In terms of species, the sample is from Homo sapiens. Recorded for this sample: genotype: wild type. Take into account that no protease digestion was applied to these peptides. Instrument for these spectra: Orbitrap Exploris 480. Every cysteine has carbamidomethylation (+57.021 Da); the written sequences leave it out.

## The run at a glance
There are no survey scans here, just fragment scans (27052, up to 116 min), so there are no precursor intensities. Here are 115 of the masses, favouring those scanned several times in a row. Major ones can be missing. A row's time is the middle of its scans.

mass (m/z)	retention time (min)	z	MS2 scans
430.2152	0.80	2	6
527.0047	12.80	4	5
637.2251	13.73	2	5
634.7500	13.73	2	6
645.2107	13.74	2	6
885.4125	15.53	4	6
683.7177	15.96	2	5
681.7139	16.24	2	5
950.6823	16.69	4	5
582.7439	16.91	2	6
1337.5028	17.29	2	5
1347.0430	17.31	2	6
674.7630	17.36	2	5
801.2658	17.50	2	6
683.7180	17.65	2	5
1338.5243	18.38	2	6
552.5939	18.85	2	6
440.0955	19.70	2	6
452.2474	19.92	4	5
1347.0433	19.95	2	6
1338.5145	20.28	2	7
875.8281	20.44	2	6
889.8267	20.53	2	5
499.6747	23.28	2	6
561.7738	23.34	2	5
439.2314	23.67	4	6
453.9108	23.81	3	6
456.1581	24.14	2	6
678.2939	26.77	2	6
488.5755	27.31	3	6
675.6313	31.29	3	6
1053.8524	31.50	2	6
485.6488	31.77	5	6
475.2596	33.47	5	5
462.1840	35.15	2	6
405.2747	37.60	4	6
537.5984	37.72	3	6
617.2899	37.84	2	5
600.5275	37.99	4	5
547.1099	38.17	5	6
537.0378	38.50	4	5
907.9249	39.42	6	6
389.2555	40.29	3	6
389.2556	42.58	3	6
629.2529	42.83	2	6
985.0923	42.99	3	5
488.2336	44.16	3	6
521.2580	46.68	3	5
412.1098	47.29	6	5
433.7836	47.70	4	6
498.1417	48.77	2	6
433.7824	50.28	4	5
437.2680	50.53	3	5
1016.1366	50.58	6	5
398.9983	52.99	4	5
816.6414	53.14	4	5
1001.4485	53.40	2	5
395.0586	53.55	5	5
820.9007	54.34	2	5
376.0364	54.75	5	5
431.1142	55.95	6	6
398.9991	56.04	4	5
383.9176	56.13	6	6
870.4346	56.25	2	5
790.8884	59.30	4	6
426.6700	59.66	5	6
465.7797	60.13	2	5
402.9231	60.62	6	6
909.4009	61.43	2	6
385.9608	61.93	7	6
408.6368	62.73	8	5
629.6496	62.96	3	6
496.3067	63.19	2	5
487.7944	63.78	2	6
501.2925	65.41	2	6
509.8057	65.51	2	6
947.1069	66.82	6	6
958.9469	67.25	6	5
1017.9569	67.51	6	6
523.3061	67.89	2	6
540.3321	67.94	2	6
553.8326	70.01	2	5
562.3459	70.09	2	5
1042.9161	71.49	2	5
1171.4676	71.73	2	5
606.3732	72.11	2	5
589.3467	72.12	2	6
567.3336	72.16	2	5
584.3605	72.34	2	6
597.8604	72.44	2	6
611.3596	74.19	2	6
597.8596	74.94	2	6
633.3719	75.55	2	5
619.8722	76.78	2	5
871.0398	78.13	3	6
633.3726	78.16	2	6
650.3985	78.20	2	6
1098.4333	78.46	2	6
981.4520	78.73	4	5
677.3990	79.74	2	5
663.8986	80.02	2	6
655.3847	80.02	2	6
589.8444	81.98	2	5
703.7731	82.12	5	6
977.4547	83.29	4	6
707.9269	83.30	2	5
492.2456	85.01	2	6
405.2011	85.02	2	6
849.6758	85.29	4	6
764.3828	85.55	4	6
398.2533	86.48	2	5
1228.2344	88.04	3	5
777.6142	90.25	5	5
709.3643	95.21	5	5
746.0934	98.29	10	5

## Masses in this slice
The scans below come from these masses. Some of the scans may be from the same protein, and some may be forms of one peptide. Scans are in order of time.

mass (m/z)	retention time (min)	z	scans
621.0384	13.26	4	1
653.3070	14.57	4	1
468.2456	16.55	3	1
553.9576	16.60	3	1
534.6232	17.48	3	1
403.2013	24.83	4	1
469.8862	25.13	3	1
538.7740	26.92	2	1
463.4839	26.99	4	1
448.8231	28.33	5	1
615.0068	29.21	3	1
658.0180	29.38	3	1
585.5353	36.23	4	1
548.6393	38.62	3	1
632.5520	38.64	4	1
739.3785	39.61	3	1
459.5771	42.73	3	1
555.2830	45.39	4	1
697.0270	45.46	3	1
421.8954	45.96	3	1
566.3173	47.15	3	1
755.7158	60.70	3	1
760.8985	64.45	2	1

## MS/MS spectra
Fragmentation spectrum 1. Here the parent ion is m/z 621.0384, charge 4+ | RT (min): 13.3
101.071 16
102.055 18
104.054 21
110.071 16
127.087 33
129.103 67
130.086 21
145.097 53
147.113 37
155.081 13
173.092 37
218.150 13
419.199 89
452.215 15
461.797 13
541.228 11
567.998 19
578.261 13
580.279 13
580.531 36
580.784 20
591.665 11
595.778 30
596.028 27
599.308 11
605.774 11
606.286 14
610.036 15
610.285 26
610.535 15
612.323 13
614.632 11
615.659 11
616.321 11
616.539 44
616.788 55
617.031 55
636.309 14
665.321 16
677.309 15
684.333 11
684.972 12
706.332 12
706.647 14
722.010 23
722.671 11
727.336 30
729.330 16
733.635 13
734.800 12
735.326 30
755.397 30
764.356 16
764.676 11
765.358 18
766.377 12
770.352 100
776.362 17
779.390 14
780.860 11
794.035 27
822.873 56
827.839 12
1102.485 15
Peptide: TAEKRLEGQEEEEDNRDSSMK
Certainty: 0.99
Protein: Chromogranin-A (CHGA, P10645)
Matched peaks: imm. Q at 101.071, imm. E at 102.055, imm. M at 104.054, y1-H2O at 129.103, y1-NH3 at 130.086, a2 at 145.097, y1 at 147.113, b2-H2O at 155.081, b2 at 173.092, y7 2+ at 419.199, y4 at 452.215, y9 2+ at 541.228, y20 4+ at 595.778, y20 4+ isotope at 596.028, precursor-H2O 4+ at 616.539, precursor-NH3 4+ at 616.788, b11 2+ at 636.309, b17 3+ at 677.309, y18 3+ at 727.336, y12 2+ at 734.800, b19 3+ at 735.326, b13 2+ at 765.358, y19 3+ at 770.352, y20 3+ at 794.035, b14 2+ at 822.873, b19 2+ at 1102.485

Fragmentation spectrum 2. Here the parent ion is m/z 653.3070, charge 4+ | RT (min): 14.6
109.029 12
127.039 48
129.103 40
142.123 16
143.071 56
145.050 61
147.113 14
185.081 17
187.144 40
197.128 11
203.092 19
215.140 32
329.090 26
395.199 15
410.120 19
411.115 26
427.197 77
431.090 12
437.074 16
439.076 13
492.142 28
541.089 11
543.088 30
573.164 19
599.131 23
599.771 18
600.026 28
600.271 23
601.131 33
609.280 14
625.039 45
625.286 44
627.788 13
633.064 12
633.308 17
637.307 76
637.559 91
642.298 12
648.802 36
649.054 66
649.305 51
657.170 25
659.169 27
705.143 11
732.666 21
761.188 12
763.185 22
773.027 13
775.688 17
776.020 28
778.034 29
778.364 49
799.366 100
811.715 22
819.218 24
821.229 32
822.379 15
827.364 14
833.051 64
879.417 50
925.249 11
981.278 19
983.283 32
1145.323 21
Peptide: LTAEKRLEGQEEEEDNRDSSM[+15.9949]K
Certainty: 0.90
Protein: Chromogranin-A (CHGA, P10645)
Matched peaks: y1-H2O at 129.103, y1 at 147.113, a2 at 187.144, b2-H2O at 197.128, b2 at 215.140, y7-CH4SO 2+ at 395.199, y7 2+ at 427.197, y20 4+ at 599.771, y20 4+ isotope at 600.026, y20 4+ 2nd isotope at 600.271, y21 4+ at 625.039, y21 4+ isotope at 625.286, precursor-CH4SO 4+ at 637.307, precursor-CH4SO 4+ isotope at 637.559, precursor-H2O 4+ at 648.802, precursor-NH3 4+ at 649.054, precursor-NH3 4+ isotope at 649.305, y18 3+ at 732.666, b20 3+ at 773.027, y19 3+ at 775.688, y19 3+ isotope at 776.020, y20 3+ at 799.366, y21 3+ at 833.051, b15 2+ at 879.417

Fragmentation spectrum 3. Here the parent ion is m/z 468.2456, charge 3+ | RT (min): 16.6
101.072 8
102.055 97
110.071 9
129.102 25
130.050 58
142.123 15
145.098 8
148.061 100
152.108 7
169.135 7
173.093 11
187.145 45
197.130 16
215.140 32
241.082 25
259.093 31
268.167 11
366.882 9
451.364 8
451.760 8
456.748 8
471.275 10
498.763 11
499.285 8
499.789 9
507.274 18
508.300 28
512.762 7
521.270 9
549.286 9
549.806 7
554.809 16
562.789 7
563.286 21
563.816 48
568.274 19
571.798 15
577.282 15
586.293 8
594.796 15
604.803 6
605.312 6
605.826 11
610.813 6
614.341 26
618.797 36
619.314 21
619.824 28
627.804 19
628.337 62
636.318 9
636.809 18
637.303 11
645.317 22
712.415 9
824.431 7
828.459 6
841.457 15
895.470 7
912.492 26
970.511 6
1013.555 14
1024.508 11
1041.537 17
Peptide: LTAEKRLEGQEE
Certainty: 0.99
Protein: Chromogranin-A (CHGA, P10645)
Matched peaks: imm. Q at 101.072, imm. E at 102.055, y1-H2O at 130.050, internal TA-CO at 145.098, y1 at 148.061, internal TA at 173.093, a2 at 187.145, b2-H2O at 197.130, b2 at 215.140, y2-H2O at 259.093, b3-H2O at 268.167, b8 2+ at 471.275, b9 2+ at 499.789, b10-H2O 2+ at 554.809, b10 2+ at 563.816, y10 2+ at 594.796, b11-NH3 2+ at 619.824, b11 2+ at 628.337, y11-H2O 2+ at 636.318, y11-NH3 2+ at 636.809, y11 2+ at 645.317

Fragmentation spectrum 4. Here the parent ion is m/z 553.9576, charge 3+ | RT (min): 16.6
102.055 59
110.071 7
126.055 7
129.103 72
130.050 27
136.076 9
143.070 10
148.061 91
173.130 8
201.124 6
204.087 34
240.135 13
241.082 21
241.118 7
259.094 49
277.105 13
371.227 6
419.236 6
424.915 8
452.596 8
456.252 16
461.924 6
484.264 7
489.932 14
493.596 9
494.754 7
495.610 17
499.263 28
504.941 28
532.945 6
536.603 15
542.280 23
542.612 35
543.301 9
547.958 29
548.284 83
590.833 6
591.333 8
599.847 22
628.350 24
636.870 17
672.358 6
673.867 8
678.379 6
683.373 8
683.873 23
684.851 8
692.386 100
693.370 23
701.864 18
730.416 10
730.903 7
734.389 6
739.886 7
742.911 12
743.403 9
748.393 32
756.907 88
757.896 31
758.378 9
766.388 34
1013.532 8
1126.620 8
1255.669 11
Compared with scan 3, this peptide measures about 257.14 Da heavier. The peaks in common include scan 3's y1. Shifted by that mass, divided by the ion's charge: scan 3's b8 2+ to 599.847 (b10 2+ here), b9 2+ to 628.350 (b11 2+ here), b10 2+ to 692.386 (b12 2+ here), b11 2+ to 756.907 (b13 2+ here).
Peptide: KELTAEKRLEGQEE
Certainty: 0.99
Protein: Chromogranin-A (CHGA, P10645)
Matched peaks: imm. E at 102.055, y1-H2O at 130.050, y1 at 148.061, b2-H2O at 240.135, b2-NH3 at 241.118, y2-H2O at 259.094, y2 at 277.105, b3 at 371.227, y8 2+ at 494.754, precursor-H2O 3+ at 547.958, precursor-NH3 3+ at 548.284, b10-H2O 2+ at 590.833, b10-NH3 2+ at 591.333, b10 2+ at 599.847, b11 2+ at 628.350, b6 at 672.358, b12-H2O 2+ at 683.373, b12-NH3 2+ at 683.873, b12 2+ at 692.386, y12 2+ at 701.864, b13-NH3 2+ at 748.393, b13 2+ at 756.907, y13 2+ at 766.388

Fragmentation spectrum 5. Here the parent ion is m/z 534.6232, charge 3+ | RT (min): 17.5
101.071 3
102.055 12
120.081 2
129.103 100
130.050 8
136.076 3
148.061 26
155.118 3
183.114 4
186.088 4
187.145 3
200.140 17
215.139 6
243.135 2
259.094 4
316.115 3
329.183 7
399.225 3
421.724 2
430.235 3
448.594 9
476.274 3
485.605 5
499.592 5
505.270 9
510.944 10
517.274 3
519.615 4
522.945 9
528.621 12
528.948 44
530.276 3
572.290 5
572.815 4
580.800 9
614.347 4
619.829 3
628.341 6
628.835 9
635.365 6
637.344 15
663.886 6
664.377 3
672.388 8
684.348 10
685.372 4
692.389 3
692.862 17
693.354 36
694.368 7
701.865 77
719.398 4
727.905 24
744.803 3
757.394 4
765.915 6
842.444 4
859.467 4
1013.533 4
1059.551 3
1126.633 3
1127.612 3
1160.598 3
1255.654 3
Peptide: AKELTAEKRLEGQE
Certainty: 0.99
Protein: Chromogranin-A (CHGA, P10645)
Matched peaks: imm. Q at 101.071, imm. E at 102.055, y1-H2O at 130.050, y1 at 148.061, b2-NH3 at 183.114, internal GQ at 186.088, internal LT-CO at 187.145, b2 at 200.140, internal LT at 215.139, internal EL at 243.135, y2-NH3 at 259.094, y3-NH3 at 316.115, b3 at 329.183, y7-NH3 2+ at 421.724, y7 2+ at 430.235, y13 3+ at 510.944, precursor-H2O 3+ at 528.621, precursor-NH3 3+ at 528.948, y9 2+ at 530.276, y10-NH3 2+ at 572.290, y10 2+ at 580.800, b6 at 614.347, y11-H2O 2+ at 628.341, y11-NH3 2+ at 628.835, b11 2+ at 635.365, y11 2+ at 637.344, y12-H2O 2+ at 692.862, y12-NH3 2+ at 693.354, y12 2+ at 701.865, b13-NH3 2+ at 719.398, b13 2+ at 727.905, y13-NH3 2+ at 757.394, y13 2+ at 765.915, y7-NH3 at 842.444, y7 at 859.467, y9 at 1059.551, y10 at 1160.598

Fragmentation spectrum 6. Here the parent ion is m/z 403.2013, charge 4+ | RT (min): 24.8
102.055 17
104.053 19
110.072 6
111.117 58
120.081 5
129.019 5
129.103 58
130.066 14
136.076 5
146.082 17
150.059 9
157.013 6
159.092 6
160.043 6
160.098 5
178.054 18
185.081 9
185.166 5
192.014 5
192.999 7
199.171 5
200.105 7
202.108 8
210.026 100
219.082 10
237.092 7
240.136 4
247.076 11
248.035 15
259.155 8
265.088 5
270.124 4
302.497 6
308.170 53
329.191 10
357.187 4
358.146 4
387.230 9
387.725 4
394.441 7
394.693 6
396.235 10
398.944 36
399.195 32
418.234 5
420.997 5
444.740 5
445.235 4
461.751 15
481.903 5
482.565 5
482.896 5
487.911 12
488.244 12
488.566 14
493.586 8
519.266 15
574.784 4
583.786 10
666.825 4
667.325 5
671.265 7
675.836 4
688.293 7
Peptide: KEWEDSKRWSKM
Certainty: 0.99
Protein: Chromogranin-A (CHGA, P10645)
Matched peaks: imm. E at 102.055, imm. M at 104.053, y1 at 150.059, imm. W at 159.092, b2-H2O at 240.136, y7 3+ at 308.170, precursor-NH3 4+ at 398.944, precursor-NH3 4+ isotope at 399.195, y6 2+ at 418.234, y7 2+ at 461.751, y8 2+ at 519.266, y9-H2O 2+ at 574.784, y9 2+ at 583.786, b10 2+ at 666.825, b10 2+ isotope at 667.325, b5-NH3 at 671.265, b5 at 688.293

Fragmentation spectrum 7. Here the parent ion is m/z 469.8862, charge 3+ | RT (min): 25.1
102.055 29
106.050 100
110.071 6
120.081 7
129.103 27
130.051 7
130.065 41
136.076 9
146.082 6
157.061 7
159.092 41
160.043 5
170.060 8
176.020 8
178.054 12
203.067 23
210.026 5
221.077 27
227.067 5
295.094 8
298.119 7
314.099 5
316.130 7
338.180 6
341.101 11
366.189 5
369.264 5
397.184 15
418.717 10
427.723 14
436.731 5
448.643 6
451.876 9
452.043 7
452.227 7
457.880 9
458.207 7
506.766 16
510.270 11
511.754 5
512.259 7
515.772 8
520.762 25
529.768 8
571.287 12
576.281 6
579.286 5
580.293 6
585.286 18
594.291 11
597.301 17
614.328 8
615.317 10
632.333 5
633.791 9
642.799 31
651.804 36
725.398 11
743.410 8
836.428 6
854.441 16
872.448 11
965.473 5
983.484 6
Peptide: EERLSKEWEDS
Certainty: 0.99
Protein: Chromogranin-A (CHGA, P10645)
Matched peaks: a1 at 102.055, y1 at 106.050, imm. W at 159.092, y2-H2O at 203.067, y2 at 221.077, internal EW-H2O at 298.119, internal EW at 316.130, b3-H2O at 397.184, b7-H2O 2+ at 427.723, b7 2+ at 436.731, b4-H2O at 510.270, b8-H2O 2+ at 520.762, b8 2+ at 529.768, b9-H2O 2+ at 585.286, b9 2+ at 594.291, b5-H2O at 597.301, b5 at 615.317, b10-H2O 2+ at 642.799, b10 2+ at 651.804, b6-H2O at 725.398, b6 at 743.410, b7-H2O at 854.441, b7 at 872.448

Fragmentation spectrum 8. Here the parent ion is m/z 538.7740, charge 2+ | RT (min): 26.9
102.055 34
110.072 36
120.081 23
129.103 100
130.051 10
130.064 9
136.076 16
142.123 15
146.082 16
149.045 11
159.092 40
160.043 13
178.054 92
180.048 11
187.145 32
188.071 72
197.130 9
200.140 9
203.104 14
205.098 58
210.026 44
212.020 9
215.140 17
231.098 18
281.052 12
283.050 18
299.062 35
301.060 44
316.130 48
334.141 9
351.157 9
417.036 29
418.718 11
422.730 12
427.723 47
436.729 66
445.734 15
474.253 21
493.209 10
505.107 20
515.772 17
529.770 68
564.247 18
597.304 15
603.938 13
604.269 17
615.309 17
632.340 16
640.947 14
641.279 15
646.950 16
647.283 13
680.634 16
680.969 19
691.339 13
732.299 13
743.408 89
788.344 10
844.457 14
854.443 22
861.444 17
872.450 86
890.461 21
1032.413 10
Relative to scan 7, the neutral mass is about 331.10 Da lighter. Recurring here: scan 7's b5, b6, b7 and b7 2+.
Peptide: EERLSKEW
Certainty: 0.98
Protein: Chromogranin-A (CHGA, P10645)
Matched peaks: a1 at 102.055, imm. W at 159.092, y1 at 205.098, a2 at 231.098, y2-H2O at 316.130, y2 at 334.141, b7-H2O 2+ at 427.723, b7 2+ at 436.729, y7 2+ at 474.253, precursor-H2O 2+ at 529.770, b5-H2O at 597.304, b5 at 615.309, b6 at 743.408, a7 at 844.457, b7-H2O at 854.443, b7 at 872.450
Apparently also in the isolation window: LTEFAKTCVADESHAGCEK [z=4] - b2 at 215.140, y4 at 493.209, y5 at 564.247, y7 at 788.344, y9 at 1032.413

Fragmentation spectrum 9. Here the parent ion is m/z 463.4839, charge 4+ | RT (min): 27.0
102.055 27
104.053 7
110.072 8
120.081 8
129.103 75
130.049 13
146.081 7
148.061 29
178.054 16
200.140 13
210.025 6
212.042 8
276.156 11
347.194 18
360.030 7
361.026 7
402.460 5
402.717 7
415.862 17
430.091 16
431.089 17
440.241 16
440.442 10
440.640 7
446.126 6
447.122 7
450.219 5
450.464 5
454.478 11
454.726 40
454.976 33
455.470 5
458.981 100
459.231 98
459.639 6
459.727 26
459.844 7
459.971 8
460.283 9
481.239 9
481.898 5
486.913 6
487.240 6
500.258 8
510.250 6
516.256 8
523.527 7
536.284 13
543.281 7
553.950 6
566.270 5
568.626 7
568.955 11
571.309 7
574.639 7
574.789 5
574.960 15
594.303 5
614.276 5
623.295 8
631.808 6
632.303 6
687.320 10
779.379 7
Peptide: EDSKRWSKMDQLAKE
Certainty: 0.99
Protein: Chromogranin-A (CHGA, P10645)
Matched peaks: a1 at 102.055, imm. M at 104.053, y1-H2O at 130.049, y1 at 148.061, internal AK at 200.140, y2 at 276.156, y3 at 347.194, precursor-H2O 4+ at 458.981, precursor-NH3 4+ at 459.231, y4 at 460.283, b8-H2O 2+ at 500.258, y9-H2O 2+ at 516.256, y13 3+ at 536.284, b9-NH3 2+ at 566.270, b14 3+ at 568.626, y5-NH3 at 571.309, y14 3+ at 574.639, b9 2+ at 574.789, b10-H2O 2+ at 623.295, b10 2+ at 632.303, b11-H2O 2+ at 687.320, b13-H2O 2+ at 779.379

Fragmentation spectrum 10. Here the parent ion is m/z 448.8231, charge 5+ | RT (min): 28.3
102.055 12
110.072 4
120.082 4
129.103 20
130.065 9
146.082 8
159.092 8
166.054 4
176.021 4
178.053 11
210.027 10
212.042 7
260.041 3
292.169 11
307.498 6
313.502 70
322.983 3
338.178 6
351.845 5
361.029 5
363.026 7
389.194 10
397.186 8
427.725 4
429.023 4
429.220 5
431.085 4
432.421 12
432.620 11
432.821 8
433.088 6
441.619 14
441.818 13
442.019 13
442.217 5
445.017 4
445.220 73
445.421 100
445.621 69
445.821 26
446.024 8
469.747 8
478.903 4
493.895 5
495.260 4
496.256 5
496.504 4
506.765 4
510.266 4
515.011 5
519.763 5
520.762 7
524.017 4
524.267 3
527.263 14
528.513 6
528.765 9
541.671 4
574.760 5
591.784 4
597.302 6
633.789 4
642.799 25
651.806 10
Peptide: EERLSKEWEDSKRWSKM[+15.9949]
Certainty: 0.90
Protein: Chromogranin-A (CHGA, P10645)
Matched peaks: a1 at 102.055, imm. W at 159.092, y1 at 166.054, y7 3+ at 313.502, y8 3+ at 351.845, b3-H2O at 397.186, b7-H2O 2+ at 427.725, precursor-H2O 5+ at 445.220, precursor-NH3 5+ at 445.421, precursor-NH3 5+ isotope at 445.621, precursor-NH3 5+ 2nd isotope at 445.821, precursor-NH3 5+ 3rd isotope at 446.024, y7 2+ at 469.747, y8-CH4SO 2+ at 495.260, b4-H2O at 510.266, b8-H2O 2+ at 520.762, y8 2+ at 527.263, y9 2+ at 591.784, b5-H2O at 597.302, b10-H2O 2+ at 642.799, b10 2+ at 651.806

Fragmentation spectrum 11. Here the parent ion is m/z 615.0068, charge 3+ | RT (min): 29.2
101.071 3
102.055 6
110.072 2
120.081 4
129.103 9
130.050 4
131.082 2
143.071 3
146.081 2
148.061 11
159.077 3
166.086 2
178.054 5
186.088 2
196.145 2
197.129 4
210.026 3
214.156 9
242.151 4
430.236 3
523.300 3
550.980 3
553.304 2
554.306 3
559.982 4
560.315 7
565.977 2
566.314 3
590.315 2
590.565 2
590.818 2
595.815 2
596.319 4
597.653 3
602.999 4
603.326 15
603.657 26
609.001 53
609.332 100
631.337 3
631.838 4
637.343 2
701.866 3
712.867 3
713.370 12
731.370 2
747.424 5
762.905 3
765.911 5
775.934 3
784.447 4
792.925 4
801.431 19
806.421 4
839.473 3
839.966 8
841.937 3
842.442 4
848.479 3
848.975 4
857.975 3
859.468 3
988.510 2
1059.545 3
Compared with scan 5, the neutral mass is about 241.15 Da heavier. Recurring here: that scan's y1, y7, y7 2+, y9, y11 2+, y12 2+ and y13 2+. Shifted by that mass, divided by the ion's charge: that scan's b13 2+ to 848.479 (b15 2+ here).
Peptide: QLAKELTAEKRLEGQE
Certainty: 0.99
Protein: Chromogranin-A (CHGA, P10645)
Matched peaks: a1 at 101.071, imm. E at 102.055, y1-H2O at 130.050, y1 at 148.061, internal GQ at 186.088, a2 at 214.156, b2 at 242.151, y7 2+ at 430.236, b5-NH3 at 553.304, precursor-H2O 3+ at 609.001, precursor-NH3 3+ at 609.332, y11 2+ at 637.343, y12 2+ at 701.866, y6 at 731.370, b13-NH3 2+ at 747.424, y13 2+ at 765.911, b14-NH3 2+ at 775.934, y14-NH3 2+ at 792.925, y14 2+ at 801.431, b15-H2O 2+ at 839.473, b15-NH3 2+ at 839.966, y7-NH3 at 842.442, b15 2+ at 848.479, y15-H2O 2+ at 848.975, y15 2+ at 857.975, y7 at 859.468, y8 at 988.510, y9 at 1059.545

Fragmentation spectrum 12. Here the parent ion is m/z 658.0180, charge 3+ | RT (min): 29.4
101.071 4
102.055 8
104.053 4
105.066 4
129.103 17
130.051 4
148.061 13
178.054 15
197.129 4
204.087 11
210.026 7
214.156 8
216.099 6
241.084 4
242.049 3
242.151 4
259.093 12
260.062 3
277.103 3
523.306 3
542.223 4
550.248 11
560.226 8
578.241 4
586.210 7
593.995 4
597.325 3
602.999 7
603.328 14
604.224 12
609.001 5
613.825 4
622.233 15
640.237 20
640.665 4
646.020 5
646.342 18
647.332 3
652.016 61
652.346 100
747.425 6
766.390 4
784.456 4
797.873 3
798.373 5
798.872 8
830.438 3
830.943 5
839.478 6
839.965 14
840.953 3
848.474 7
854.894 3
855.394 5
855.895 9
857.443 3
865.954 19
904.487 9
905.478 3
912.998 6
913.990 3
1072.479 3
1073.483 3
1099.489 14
Against scan 11, the neutral mass is about 129.03 Da heavier. Recurring here: scan 11's b2, b15 2+ and y1. Shifted by that mass, divided by the ion's charge: scan 11's y12 2+ to 766.390 (y13 2+ here), y13 2+ to 830.438 (y14 2+ here), y14 2+ to 865.954 (y15 2+ here).
Peptide: QLAKELTAEKRLEGQEE
Certainty: 0.90
Protein: Chromogranin-A (CHGA, P10645)
Matched peaks: a1 at 101.071, imm. E at 102.055, y1-H2O at 130.051, y1 at 148.061, a2 at 214.156, b2 at 242.151, y2-H2O at 259.093, y2 at 277.103, precursor-H2O 3+ at 652.016, precursor-NH3 3+ at 652.346, b13-NH3 2+ at 747.425, y13 2+ at 766.390, b7 at 784.456, y14 2+ at 830.438, y14 2+ isotope at 830.943, b15-H2O 2+ at 839.478, b15-NH3 2+ at 839.965, b15 2+ at 848.474, y15-NH3 2+ at 857.443, y15 2+ at 865.954, b16-NH3 2+ at 904.487, b16 2+ at 912.998, y16-NH3 2+ at 913.990

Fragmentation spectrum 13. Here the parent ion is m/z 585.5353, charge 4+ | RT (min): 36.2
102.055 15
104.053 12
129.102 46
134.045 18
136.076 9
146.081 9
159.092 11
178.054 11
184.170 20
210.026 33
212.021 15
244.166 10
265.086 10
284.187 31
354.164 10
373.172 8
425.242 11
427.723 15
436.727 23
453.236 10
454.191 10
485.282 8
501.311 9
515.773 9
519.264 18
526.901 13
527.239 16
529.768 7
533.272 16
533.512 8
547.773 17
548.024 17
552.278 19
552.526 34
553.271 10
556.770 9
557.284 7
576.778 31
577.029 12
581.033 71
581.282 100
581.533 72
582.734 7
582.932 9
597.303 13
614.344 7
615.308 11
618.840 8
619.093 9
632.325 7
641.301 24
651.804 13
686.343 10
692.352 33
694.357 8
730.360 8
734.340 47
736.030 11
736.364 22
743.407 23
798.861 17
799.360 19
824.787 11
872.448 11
Relative to scan 7, this peptide measures about 931.48 Da heavier. Recurring here: that scan's b5, b6, b7, b7 2+, b8 2+ and b10 2+.
Peptide: EERLSKEWEDSKRWSKMD
Certainty: 0.99
Protein: Chromogranin-A (CHGA, P10645)
Matched peaks: a1 at 102.055, imm. M at 104.053, y1 at 134.045, imm. W at 159.092, y2 at 265.086, b7-H2O 2+ at 427.723, b7 2+ at 436.727, y8 2+ at 519.264, b8 2+ at 529.768, y17 4+ at 553.271, y9 2+ at 576.778, precursor-H2O 4+ at 581.033, precursor-NH3 4+ at 581.282, precursor-NH3 4+ isotope at 581.533, b5-H2O at 597.303, b5 at 615.308, y10 2+ at 641.301, b10 2+ at 651.804, b16 3+ at 692.352, y11 2+ at 734.340, b17 3+ at 736.030, b17 3+ isotope at 736.364, b6 at 743.407, y12 2+ at 798.861, y12 2+ isotope at 799.360, b7 at 872.448

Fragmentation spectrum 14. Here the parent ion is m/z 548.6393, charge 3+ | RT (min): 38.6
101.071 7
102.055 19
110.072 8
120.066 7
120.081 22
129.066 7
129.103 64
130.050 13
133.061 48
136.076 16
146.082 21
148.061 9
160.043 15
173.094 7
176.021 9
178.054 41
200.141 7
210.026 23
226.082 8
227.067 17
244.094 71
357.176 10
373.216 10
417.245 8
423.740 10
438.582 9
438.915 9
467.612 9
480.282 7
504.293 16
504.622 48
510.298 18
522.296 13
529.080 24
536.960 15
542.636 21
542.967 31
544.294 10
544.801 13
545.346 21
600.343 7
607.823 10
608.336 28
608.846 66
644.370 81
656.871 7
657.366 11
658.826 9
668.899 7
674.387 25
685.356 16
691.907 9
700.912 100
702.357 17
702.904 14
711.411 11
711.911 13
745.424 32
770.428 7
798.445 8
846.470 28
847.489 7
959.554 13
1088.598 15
Peptide: DQLAKELTAEKRLE
Certainty: 0.99
Protein: Chromogranin-A (CHGA, P10645)
Matched peaks: imm. Q at 101.071, imm. E at 102.055, y1-H2O at 130.050, y1 at 148.061, internal TA at 173.094, internal AK at 200.141, b2-H2O at 226.082, b2-NH3 at 227.067, b2 at 244.094, b3 at 357.176, y6 2+ at 373.216, y3 at 417.245, y7 2+ at 423.740, y12 3+ at 467.612, y8 2+ at 480.282, y13 3+ at 510.298, precursor-H2O 3+ at 542.636, precursor-NH3 3+ at 542.967, y9 2+ at 544.801, y4 at 545.346, y10-NH3 2+ at 600.343, y10 2+ at 608.846, y11 2+ at 644.370, y5-NH3 at 657.366, y5 at 674.387, b6 at 685.356, y12-H2O 2+ at 691.907, y12 2+ at 700.912, y6 at 745.424, b7 at 798.445, y7 at 846.470, y8 at 959.554, y9 at 1088.598

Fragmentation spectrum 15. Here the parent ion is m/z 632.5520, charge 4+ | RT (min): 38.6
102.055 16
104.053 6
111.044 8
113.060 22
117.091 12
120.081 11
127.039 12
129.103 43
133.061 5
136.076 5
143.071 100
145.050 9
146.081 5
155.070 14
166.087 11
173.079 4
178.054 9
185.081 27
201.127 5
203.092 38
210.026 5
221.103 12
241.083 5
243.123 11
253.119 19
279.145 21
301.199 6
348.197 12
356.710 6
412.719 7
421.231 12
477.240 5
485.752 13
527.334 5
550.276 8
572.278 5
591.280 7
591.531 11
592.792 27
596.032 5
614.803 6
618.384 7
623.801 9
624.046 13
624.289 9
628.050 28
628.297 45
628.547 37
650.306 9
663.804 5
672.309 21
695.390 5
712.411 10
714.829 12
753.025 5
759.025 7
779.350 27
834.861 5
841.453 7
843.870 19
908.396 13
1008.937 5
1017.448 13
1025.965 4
Peptide: KRLEGQEEEEDNRDSSMKLSF
Certainty: 0.99
Protein: Chromogranin-A (CHGA, P10645)
Matched peaks: imm. E at 102.055, imm. M at 104.053, imm. F at 120.081, y1 at 166.087, y2 at 253.119, y3-H2O at 348.197, b6 2+ at 356.710, b7-NH3 2+ at 412.719, b7 2+ at 421.231, b8-NH3 2+ at 477.240, b8 2+ at 485.752, b4 at 527.334, b9 2+ at 550.276, y10 2+ at 592.792, precursor-H2O 4+ at 628.050, precursor-NH3 4+ at 628.297, precursor-NH3 4+ isotope at 628.547, y11 2+ at 650.306, b11 2+ at 672.309, b6-NH3 at 695.390, b6 at 712.411, y12 2+ at 714.829, b19 3+ at 759.025, y13 2+ at 779.350, y14-H2O 2+ at 834.861, b7 at 841.453, y14 2+ at 843.870, b17-NH3 2+ at 1008.937, b17 2+ at 1017.448

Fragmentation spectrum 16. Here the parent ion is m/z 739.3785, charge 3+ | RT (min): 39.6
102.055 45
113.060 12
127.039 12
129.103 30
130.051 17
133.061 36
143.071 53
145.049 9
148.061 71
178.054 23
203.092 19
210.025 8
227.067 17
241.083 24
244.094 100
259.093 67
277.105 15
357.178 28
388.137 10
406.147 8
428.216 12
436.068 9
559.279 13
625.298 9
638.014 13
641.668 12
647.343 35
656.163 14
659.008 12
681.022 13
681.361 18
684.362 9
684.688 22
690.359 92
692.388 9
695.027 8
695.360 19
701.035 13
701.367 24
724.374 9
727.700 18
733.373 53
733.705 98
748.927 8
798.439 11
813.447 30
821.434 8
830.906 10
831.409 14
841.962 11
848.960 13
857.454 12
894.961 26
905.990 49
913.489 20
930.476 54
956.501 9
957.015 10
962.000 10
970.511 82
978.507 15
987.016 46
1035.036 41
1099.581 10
Compared with scan 12, this peptide measures about 244.08 Da heavier. The peaks in common include scan 12's y1 and y2. Shifted by that mass, divided by the ion's charge: scan 12's b16 2+ to 1035.036 (b18 2+ here).
Peptide: DQLAKELTAEKRLEGQEEE
Certainty: 0.99
Protein: Chromogranin-A (CHGA, P10645)
Matched peaks: imm. E at 102.055, y1-H2O at 130.051, y1 at 148.061, b2-NH3 at 227.067, b2 at 244.094, y2-H2O at 259.093, y2 at 277.105, b3 at 357.178, y3-H2O at 388.137, y3 at 406.147, b4 at 428.216, y9 2+ at 559.279, b12 2+ at 692.388, y18 3+ at 701.035, y18 3+ isotope at 701.367, precursor-H2O 3+ at 733.373, precursor-NH3 3+ at 733.705, b13 2+ at 748.927, b7 at 798.439, b14 2+ at 813.447, y14 2+ at 830.906, y14 2+ isotope at 831.409, b15 2+ at 841.962, y15 2+ at 894.961, b16 2+ at 905.990, y16 2+ at 930.476, b17-NH3 2+ at 962.000, y17-NH3 2+ at 978.507, y17 2+ at 987.016, b18 2+ at 1035.036, b10 at 1099.581

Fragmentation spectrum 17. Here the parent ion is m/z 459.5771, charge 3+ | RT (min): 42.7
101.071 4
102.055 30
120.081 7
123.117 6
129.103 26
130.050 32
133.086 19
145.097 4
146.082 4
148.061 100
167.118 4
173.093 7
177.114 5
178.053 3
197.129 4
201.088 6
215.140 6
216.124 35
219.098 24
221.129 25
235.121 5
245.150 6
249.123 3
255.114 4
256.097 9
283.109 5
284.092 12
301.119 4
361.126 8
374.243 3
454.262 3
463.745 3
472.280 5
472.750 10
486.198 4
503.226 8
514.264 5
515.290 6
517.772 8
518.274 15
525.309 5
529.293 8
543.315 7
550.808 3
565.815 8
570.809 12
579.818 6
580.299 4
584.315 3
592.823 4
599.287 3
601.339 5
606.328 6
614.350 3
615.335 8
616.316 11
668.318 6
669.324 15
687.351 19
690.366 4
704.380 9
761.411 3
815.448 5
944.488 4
Peptide: KMDQLAKELTAE
Certainty: 0.99
Protein: Chromogranin-A (CHGA, P10645)
Matched peaks: imm. Q at 101.071, imm. E at 102.055, y1-H2O at 130.050, internal TA-CO at 145.097, y1 at 148.061, internal TA at 173.093, internal LT-H2O at 197.129, y2-H2O at 201.088, internal LT at 215.140, y2 at 219.098, b8-H2O 2+ at 463.745, internal KELT at 472.280, b8 2+ at 472.750, b4-NH3 at 486.198, b4 at 503.226, b9 2+ at 529.293, b10-H2O 2+ at 570.809, b10 2+ at 579.818, b5-NH3 at 599.287, b11-H2O 2+ at 606.328, b11 2+ at 615.335, b5 at 616.316, b6 at 687.351, y6 at 690.366, y7 at 761.411, b7 at 815.448, b8 at 944.488

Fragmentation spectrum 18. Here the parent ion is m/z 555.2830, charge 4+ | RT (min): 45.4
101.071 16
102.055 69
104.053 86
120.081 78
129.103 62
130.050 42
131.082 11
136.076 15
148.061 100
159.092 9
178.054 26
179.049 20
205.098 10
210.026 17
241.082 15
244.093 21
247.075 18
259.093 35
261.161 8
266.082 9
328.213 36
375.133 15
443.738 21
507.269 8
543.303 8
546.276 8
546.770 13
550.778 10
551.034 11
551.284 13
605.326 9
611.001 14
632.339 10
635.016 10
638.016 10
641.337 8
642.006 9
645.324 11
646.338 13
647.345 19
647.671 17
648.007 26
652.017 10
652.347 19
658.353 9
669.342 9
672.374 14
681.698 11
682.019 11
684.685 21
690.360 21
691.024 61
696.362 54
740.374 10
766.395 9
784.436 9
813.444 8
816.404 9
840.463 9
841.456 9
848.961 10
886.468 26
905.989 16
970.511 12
Peptide: MDQLAKELTAEKRLEGQEE
Certainty: 0.99
Protein: Chromogranin-A (CHGA, P10645)
Matched peaks: imm. Q at 101.071, imm. E at 102.055, imm. M at 104.053, y1-H2O at 130.050, y1 at 148.061, internal DQ at 244.093, b2 at 247.075, y2-H2O at 259.093, b3 at 375.133, b14 3+ at 543.303, precursor-H2O 4+ at 550.778, precursor-NH3 4+ at 551.034, b10 2+ at 551.284, b16 3+ at 605.326, y11 2+ at 645.324, b17 3+ at 648.007, b6-H2O at 669.342, b18 3+ at 691.024, y18 3+ at 696.362, y13 2+ at 766.395, b7 at 816.404, y8-H2O at 970.511

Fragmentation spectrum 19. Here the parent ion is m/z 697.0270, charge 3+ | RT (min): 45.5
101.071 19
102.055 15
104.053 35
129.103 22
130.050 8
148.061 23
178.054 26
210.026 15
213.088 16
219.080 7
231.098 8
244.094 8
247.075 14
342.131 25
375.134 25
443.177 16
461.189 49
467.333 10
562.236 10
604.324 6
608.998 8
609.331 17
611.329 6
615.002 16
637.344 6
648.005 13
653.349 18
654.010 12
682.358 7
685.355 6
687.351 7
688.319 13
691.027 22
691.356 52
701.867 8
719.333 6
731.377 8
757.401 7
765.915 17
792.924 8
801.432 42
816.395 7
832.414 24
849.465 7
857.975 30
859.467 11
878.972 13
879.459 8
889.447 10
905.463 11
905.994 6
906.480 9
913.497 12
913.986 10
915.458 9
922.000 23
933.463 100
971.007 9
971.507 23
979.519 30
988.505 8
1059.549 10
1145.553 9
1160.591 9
Against scan 18, this peptide measures about 129.04 Da lighter. Shared peaks include that scan's b2, b3, b7 and y1. Shifted by that mass, divided by the ion's charge: scan 18's y13 2+ to 701.867 (y12 2+ here), y18 3+ to 653.349 (y17 3+ here).
Peptide: MDQLAKELTAEKRLEGQE
Certainty: 0.99
Protein: Chromogranin-A (CHGA, P10645)
Matched peaks: imm. Q at 101.071, imm. E at 102.055, imm. M at 104.053, y1-H2O at 130.050, y1 at 148.061, a2 at 219.080, internal DQ at 244.094, b2 at 247.075, b3 at 375.134, y16 3+ at 615.002, y11 2+ at 637.344, y17 3+ at 653.349, b6 at 687.351, precursor-H2O 3+ at 691.027, precursor-NH3 3+ at 691.356, y12 2+ at 701.867, y6 at 731.377, y13-NH3 2+ at 757.401, y13 2+ at 765.915, y14-NH3 2+ at 792.924, y14 2+ at 801.432, b7 at 816.395, y15-NH3 2+ at 849.465, y15 2+ at 857.975, y7 at 859.467, b15 2+ at 878.972, y16-NH3 2+ at 913.497, y16 2+ at 922.000, y17-NH3 2+ at 971.007, b17 2+ at 971.507, y17 2+ at 979.519, y8 at 988.505, y9 at 1059.549, y10 at 1160.591

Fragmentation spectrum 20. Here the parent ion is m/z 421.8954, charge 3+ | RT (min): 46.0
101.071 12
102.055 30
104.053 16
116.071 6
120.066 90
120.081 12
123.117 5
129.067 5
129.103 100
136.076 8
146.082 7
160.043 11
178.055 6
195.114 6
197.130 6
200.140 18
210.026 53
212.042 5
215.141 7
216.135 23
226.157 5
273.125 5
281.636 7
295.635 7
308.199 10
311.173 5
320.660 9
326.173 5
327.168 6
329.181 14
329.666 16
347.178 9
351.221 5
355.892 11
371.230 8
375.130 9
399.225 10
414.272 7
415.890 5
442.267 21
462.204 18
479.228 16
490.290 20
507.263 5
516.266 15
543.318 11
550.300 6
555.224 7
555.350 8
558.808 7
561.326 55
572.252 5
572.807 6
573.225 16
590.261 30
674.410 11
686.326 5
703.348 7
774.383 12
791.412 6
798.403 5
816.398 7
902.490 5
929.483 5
Peptide: SKMDQLAKELT
Certainty: 0.99
Protein: Chromogranin-A (CHGA, P10645)
Matched peaks: imm. Q at 101.071, y1-H2O at 102.055, imm. M at 104.053, y1 at 120.066, internal AK at 200.140, y2-H2O at 215.141, b2 at 216.135, b5 2+ at 295.635, internal AKE-H2O at 311.173, internal AKE at 329.181, b3 at 347.178, internal KEL at 371.230, precursor-H2O 3+ at 415.890, internal LAKE at 442.267, b4 at 462.204, y4 at 490.290, b9-H2O 2+ at 507.263, b9 2+ at 516.266, y5-H2O at 543.318, y5 at 561.326, b5-H2O at 572.252, b10 2+ at 572.807, b5 at 590.261, y6 at 674.410, b6-NH3 at 686.326, b6 at 703.348, b7 at 774.383

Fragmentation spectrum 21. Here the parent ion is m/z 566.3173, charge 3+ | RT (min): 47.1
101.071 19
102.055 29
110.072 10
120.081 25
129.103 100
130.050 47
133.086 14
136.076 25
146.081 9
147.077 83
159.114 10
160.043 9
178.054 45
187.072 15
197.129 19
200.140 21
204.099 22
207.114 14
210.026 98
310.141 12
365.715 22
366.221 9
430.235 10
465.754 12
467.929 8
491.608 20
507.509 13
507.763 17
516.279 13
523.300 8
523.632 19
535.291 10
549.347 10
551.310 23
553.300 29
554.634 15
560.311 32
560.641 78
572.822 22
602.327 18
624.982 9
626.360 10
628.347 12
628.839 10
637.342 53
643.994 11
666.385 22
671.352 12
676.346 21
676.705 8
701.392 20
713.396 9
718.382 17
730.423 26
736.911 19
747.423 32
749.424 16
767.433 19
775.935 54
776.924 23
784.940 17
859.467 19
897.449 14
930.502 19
Peptide: [-17.0265]-QLAKELTAEKRLEGQ
Certainty: 0.99
Protein: Chromogranin-A (CHGA, P10645)
Matched peaks: imm. Q at 101.071, imm. E at 102.055, y1-NH3 at 130.050, y1 at 147.077, y2-NH3 at 187.072, a2 at 197.129, internal AK at 200.140, y2 at 204.099, b2-H2O at 207.114, y6 2+ at 365.715, y7 2+ at 430.235, y8 2+ at 465.754, y12 3+ at 467.929, y13 3+ at 491.608, y9-NH3 2+ at 507.763, y9 2+ at 516.279, b5-H2O at 535.291, b5 at 553.300, precursor-H2O 3+ at 560.311, precursor-NH3 3+ at 560.641, y10 2+ at 572.822, y5 at 602.327, b11 2+ at 626.360, y11 2+ at 637.342, b6 at 666.385, y12 2+ at 701.392, y6-NH3 at 713.396, y6 at 730.423, y13 2+ at 736.911, b13 2+ at 747.423, b7-H2O at 749.424, b7 at 767.433, b14 2+ at 775.935, y14-NH3 2+ at 784.940, y7 at 859.467, y8 at 930.502

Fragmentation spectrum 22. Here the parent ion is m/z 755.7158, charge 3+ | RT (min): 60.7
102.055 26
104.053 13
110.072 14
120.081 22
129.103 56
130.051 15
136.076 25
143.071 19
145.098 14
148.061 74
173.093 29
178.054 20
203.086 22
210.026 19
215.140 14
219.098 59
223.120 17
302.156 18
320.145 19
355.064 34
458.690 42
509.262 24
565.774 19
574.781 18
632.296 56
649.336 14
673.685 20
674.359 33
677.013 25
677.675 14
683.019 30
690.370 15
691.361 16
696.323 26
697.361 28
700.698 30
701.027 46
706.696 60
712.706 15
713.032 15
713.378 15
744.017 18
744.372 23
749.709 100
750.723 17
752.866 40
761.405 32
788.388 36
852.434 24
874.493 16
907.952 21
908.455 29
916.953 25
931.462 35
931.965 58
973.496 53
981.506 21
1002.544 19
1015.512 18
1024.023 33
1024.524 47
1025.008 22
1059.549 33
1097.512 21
Compared with scan 9, the neutral mass is about 414.22 Da heavier. Shared peaks include that scan's b9 2+, b10 2+ and y1. Moved by the same mass, divided by the ion's charge: scan 9's y2 to 690.370 (y6 here), y3 to 761.405 (y7 here), y4 to 874.493 (y8 here), y13 3+ to 674.359 (y17 3+ here).
Peptide: EDSKRWSKMDQLAKELTAE
Certainty: 0.99
Protein: Chromogranin-A (CHGA, P10645)
Matched peaks: a1 at 102.055, imm. M at 104.053, y1-H2O at 130.051, internal TA-CO at 145.098, y1 at 148.061, internal TA at 173.093, internal LT at 215.140, y2 at 219.098, y3 at 320.145, b8 2+ at 509.262, b9-H2O 2+ at 565.774, b9 2+ at 574.781, b10 2+ at 632.296, y17 3+ at 674.359, y6 at 690.370, b11 2+ at 696.323, y7-NH3 at 744.372, precursor-H2O 3+ at 749.709, b12 2+ at 752.866, y7 at 761.405, b13 2+ at 788.388, b14 2+ at 852.434, y8 at 874.493, b15-H2O 2+ at 907.952, b15-H2O 2+ isotope at 908.455, b15 2+ at 916.953, b16 2+ at 973.496, y9 at 1002.544, b17-NH3 2+ at 1015.512, b17 2+ at 1024.023, b17 2+ isotope at 1024.524, b18 2+ at 1059.549

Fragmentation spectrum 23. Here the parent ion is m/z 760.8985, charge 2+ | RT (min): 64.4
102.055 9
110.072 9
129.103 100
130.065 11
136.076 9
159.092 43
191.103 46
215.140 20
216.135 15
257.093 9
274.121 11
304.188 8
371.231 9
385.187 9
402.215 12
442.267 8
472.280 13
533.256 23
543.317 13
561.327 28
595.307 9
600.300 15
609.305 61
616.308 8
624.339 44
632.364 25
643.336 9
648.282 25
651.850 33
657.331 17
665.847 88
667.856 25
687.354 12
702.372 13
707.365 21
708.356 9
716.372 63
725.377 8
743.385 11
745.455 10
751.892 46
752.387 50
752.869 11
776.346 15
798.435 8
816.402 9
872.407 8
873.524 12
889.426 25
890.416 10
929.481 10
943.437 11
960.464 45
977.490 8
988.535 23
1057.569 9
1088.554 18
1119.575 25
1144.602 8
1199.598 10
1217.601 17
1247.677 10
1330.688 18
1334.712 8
Peptide: WSKMDQLAKELTA
Certainty: 0.99
Protein: Chromogranin-A (CHGA, P10645)
Matched peaks: imm. E at 102.055, imm. W at 159.092, y2 at 191.103, internal LT at 215.140, internal SK at 216.135, b2 at 274.121, y3 at 304.188, internal KEL at 371.231, b3-NH3 at 385.187, b3 at 402.215, internal LAKE at 442.267, internal KELT at 472.280, b4 at 533.256, y5-H2O at 543.317, y5 at 561.327, b10-H2O 2+ at 600.300, b10 2+ at 609.305, y11 2+ at 624.339, y6 at 632.364, b5 at 648.282, b11-NH3 2+ at 657.331, b11 2+ at 665.847, y12 2+ at 667.856, b12-H2O 2+ at 707.365, b12 2+ at 716.372, y7 at 745.455, precursor-H2O 2+ at 751.892, precursor-NH3 2+ at 752.387, b6 at 776.346, b7-NH3 at 872.407, b7 at 889.426, b8-NH3 at 943.437, b8 at 960.464, y9 at 988.535, b9 at 1088.554, y10 at 1119.575, b10-H2O at 1199.598, b10 at 1217.601, y11 at 1247.677, b11 at 1330.688, y12 at 1334.712

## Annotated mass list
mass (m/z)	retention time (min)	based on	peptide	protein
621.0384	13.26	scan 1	TAEKRLEGQEEEEDNRDSSMK	CHGA
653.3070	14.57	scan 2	LTAEKRLEGQEEEEDNRDSSM[+15.9949]K	CHGA
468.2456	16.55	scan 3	LTAEKRLEGQEE	CHGA
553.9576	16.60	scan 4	KELTAEKRLEGQEE	CHGA
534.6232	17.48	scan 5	AKELTAEKRLEGQE	CHGA
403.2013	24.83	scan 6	KEWEDSKRWSKM	CHGA
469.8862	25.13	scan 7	EERLSKEWEDS	CHGA
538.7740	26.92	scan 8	EERLSKEW	CHGA
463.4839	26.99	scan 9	EDSKRWSKMDQLAKE	CHGA
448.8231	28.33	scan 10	EERLSKEWEDSKRWSKM[+15.9949]	CHGA
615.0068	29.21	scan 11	QLAKELTAEKRLEGQE	CHGA
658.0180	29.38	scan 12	QLAKELTAEKRLEGQEE	CHGA
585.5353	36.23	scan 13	EERLSKEWEDSKRWSKMD	CHGA
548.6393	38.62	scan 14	DQLAKELTAEKRLE	CHGA
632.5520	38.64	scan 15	KRLEGQEEEEDNRDSSMKLSF	CHGA
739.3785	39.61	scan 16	DQLAKELTAEKRLEGQEEE	CHGA
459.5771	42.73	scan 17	KMDQLAKELTAE	CHGA
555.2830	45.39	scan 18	MDQLAKELTAEKRLEGQEE	CHGA
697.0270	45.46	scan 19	MDQLAKELTAEKRLEGQE	CHGA
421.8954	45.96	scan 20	SKMDQLAKELT	CHGA
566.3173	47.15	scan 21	[-17.0265]-QLAKELTAEKRLEGQ	CHGA
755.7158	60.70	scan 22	EDSKRWSKMDQLAKELTAE	CHGA
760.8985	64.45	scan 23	WSKMDQLAKELTA	CHGA

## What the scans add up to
- Scans 1, 2, 3, 4, 5, 6, 7, 8, 9, 10, 11, 12, 13, 14, 15, 16, 17, 18, 19, 20, 21, 22 and 23: 23 peptides of Chromogranin-A (CHGA, P10645). These scans cover residues 329-376 of its 457 residues.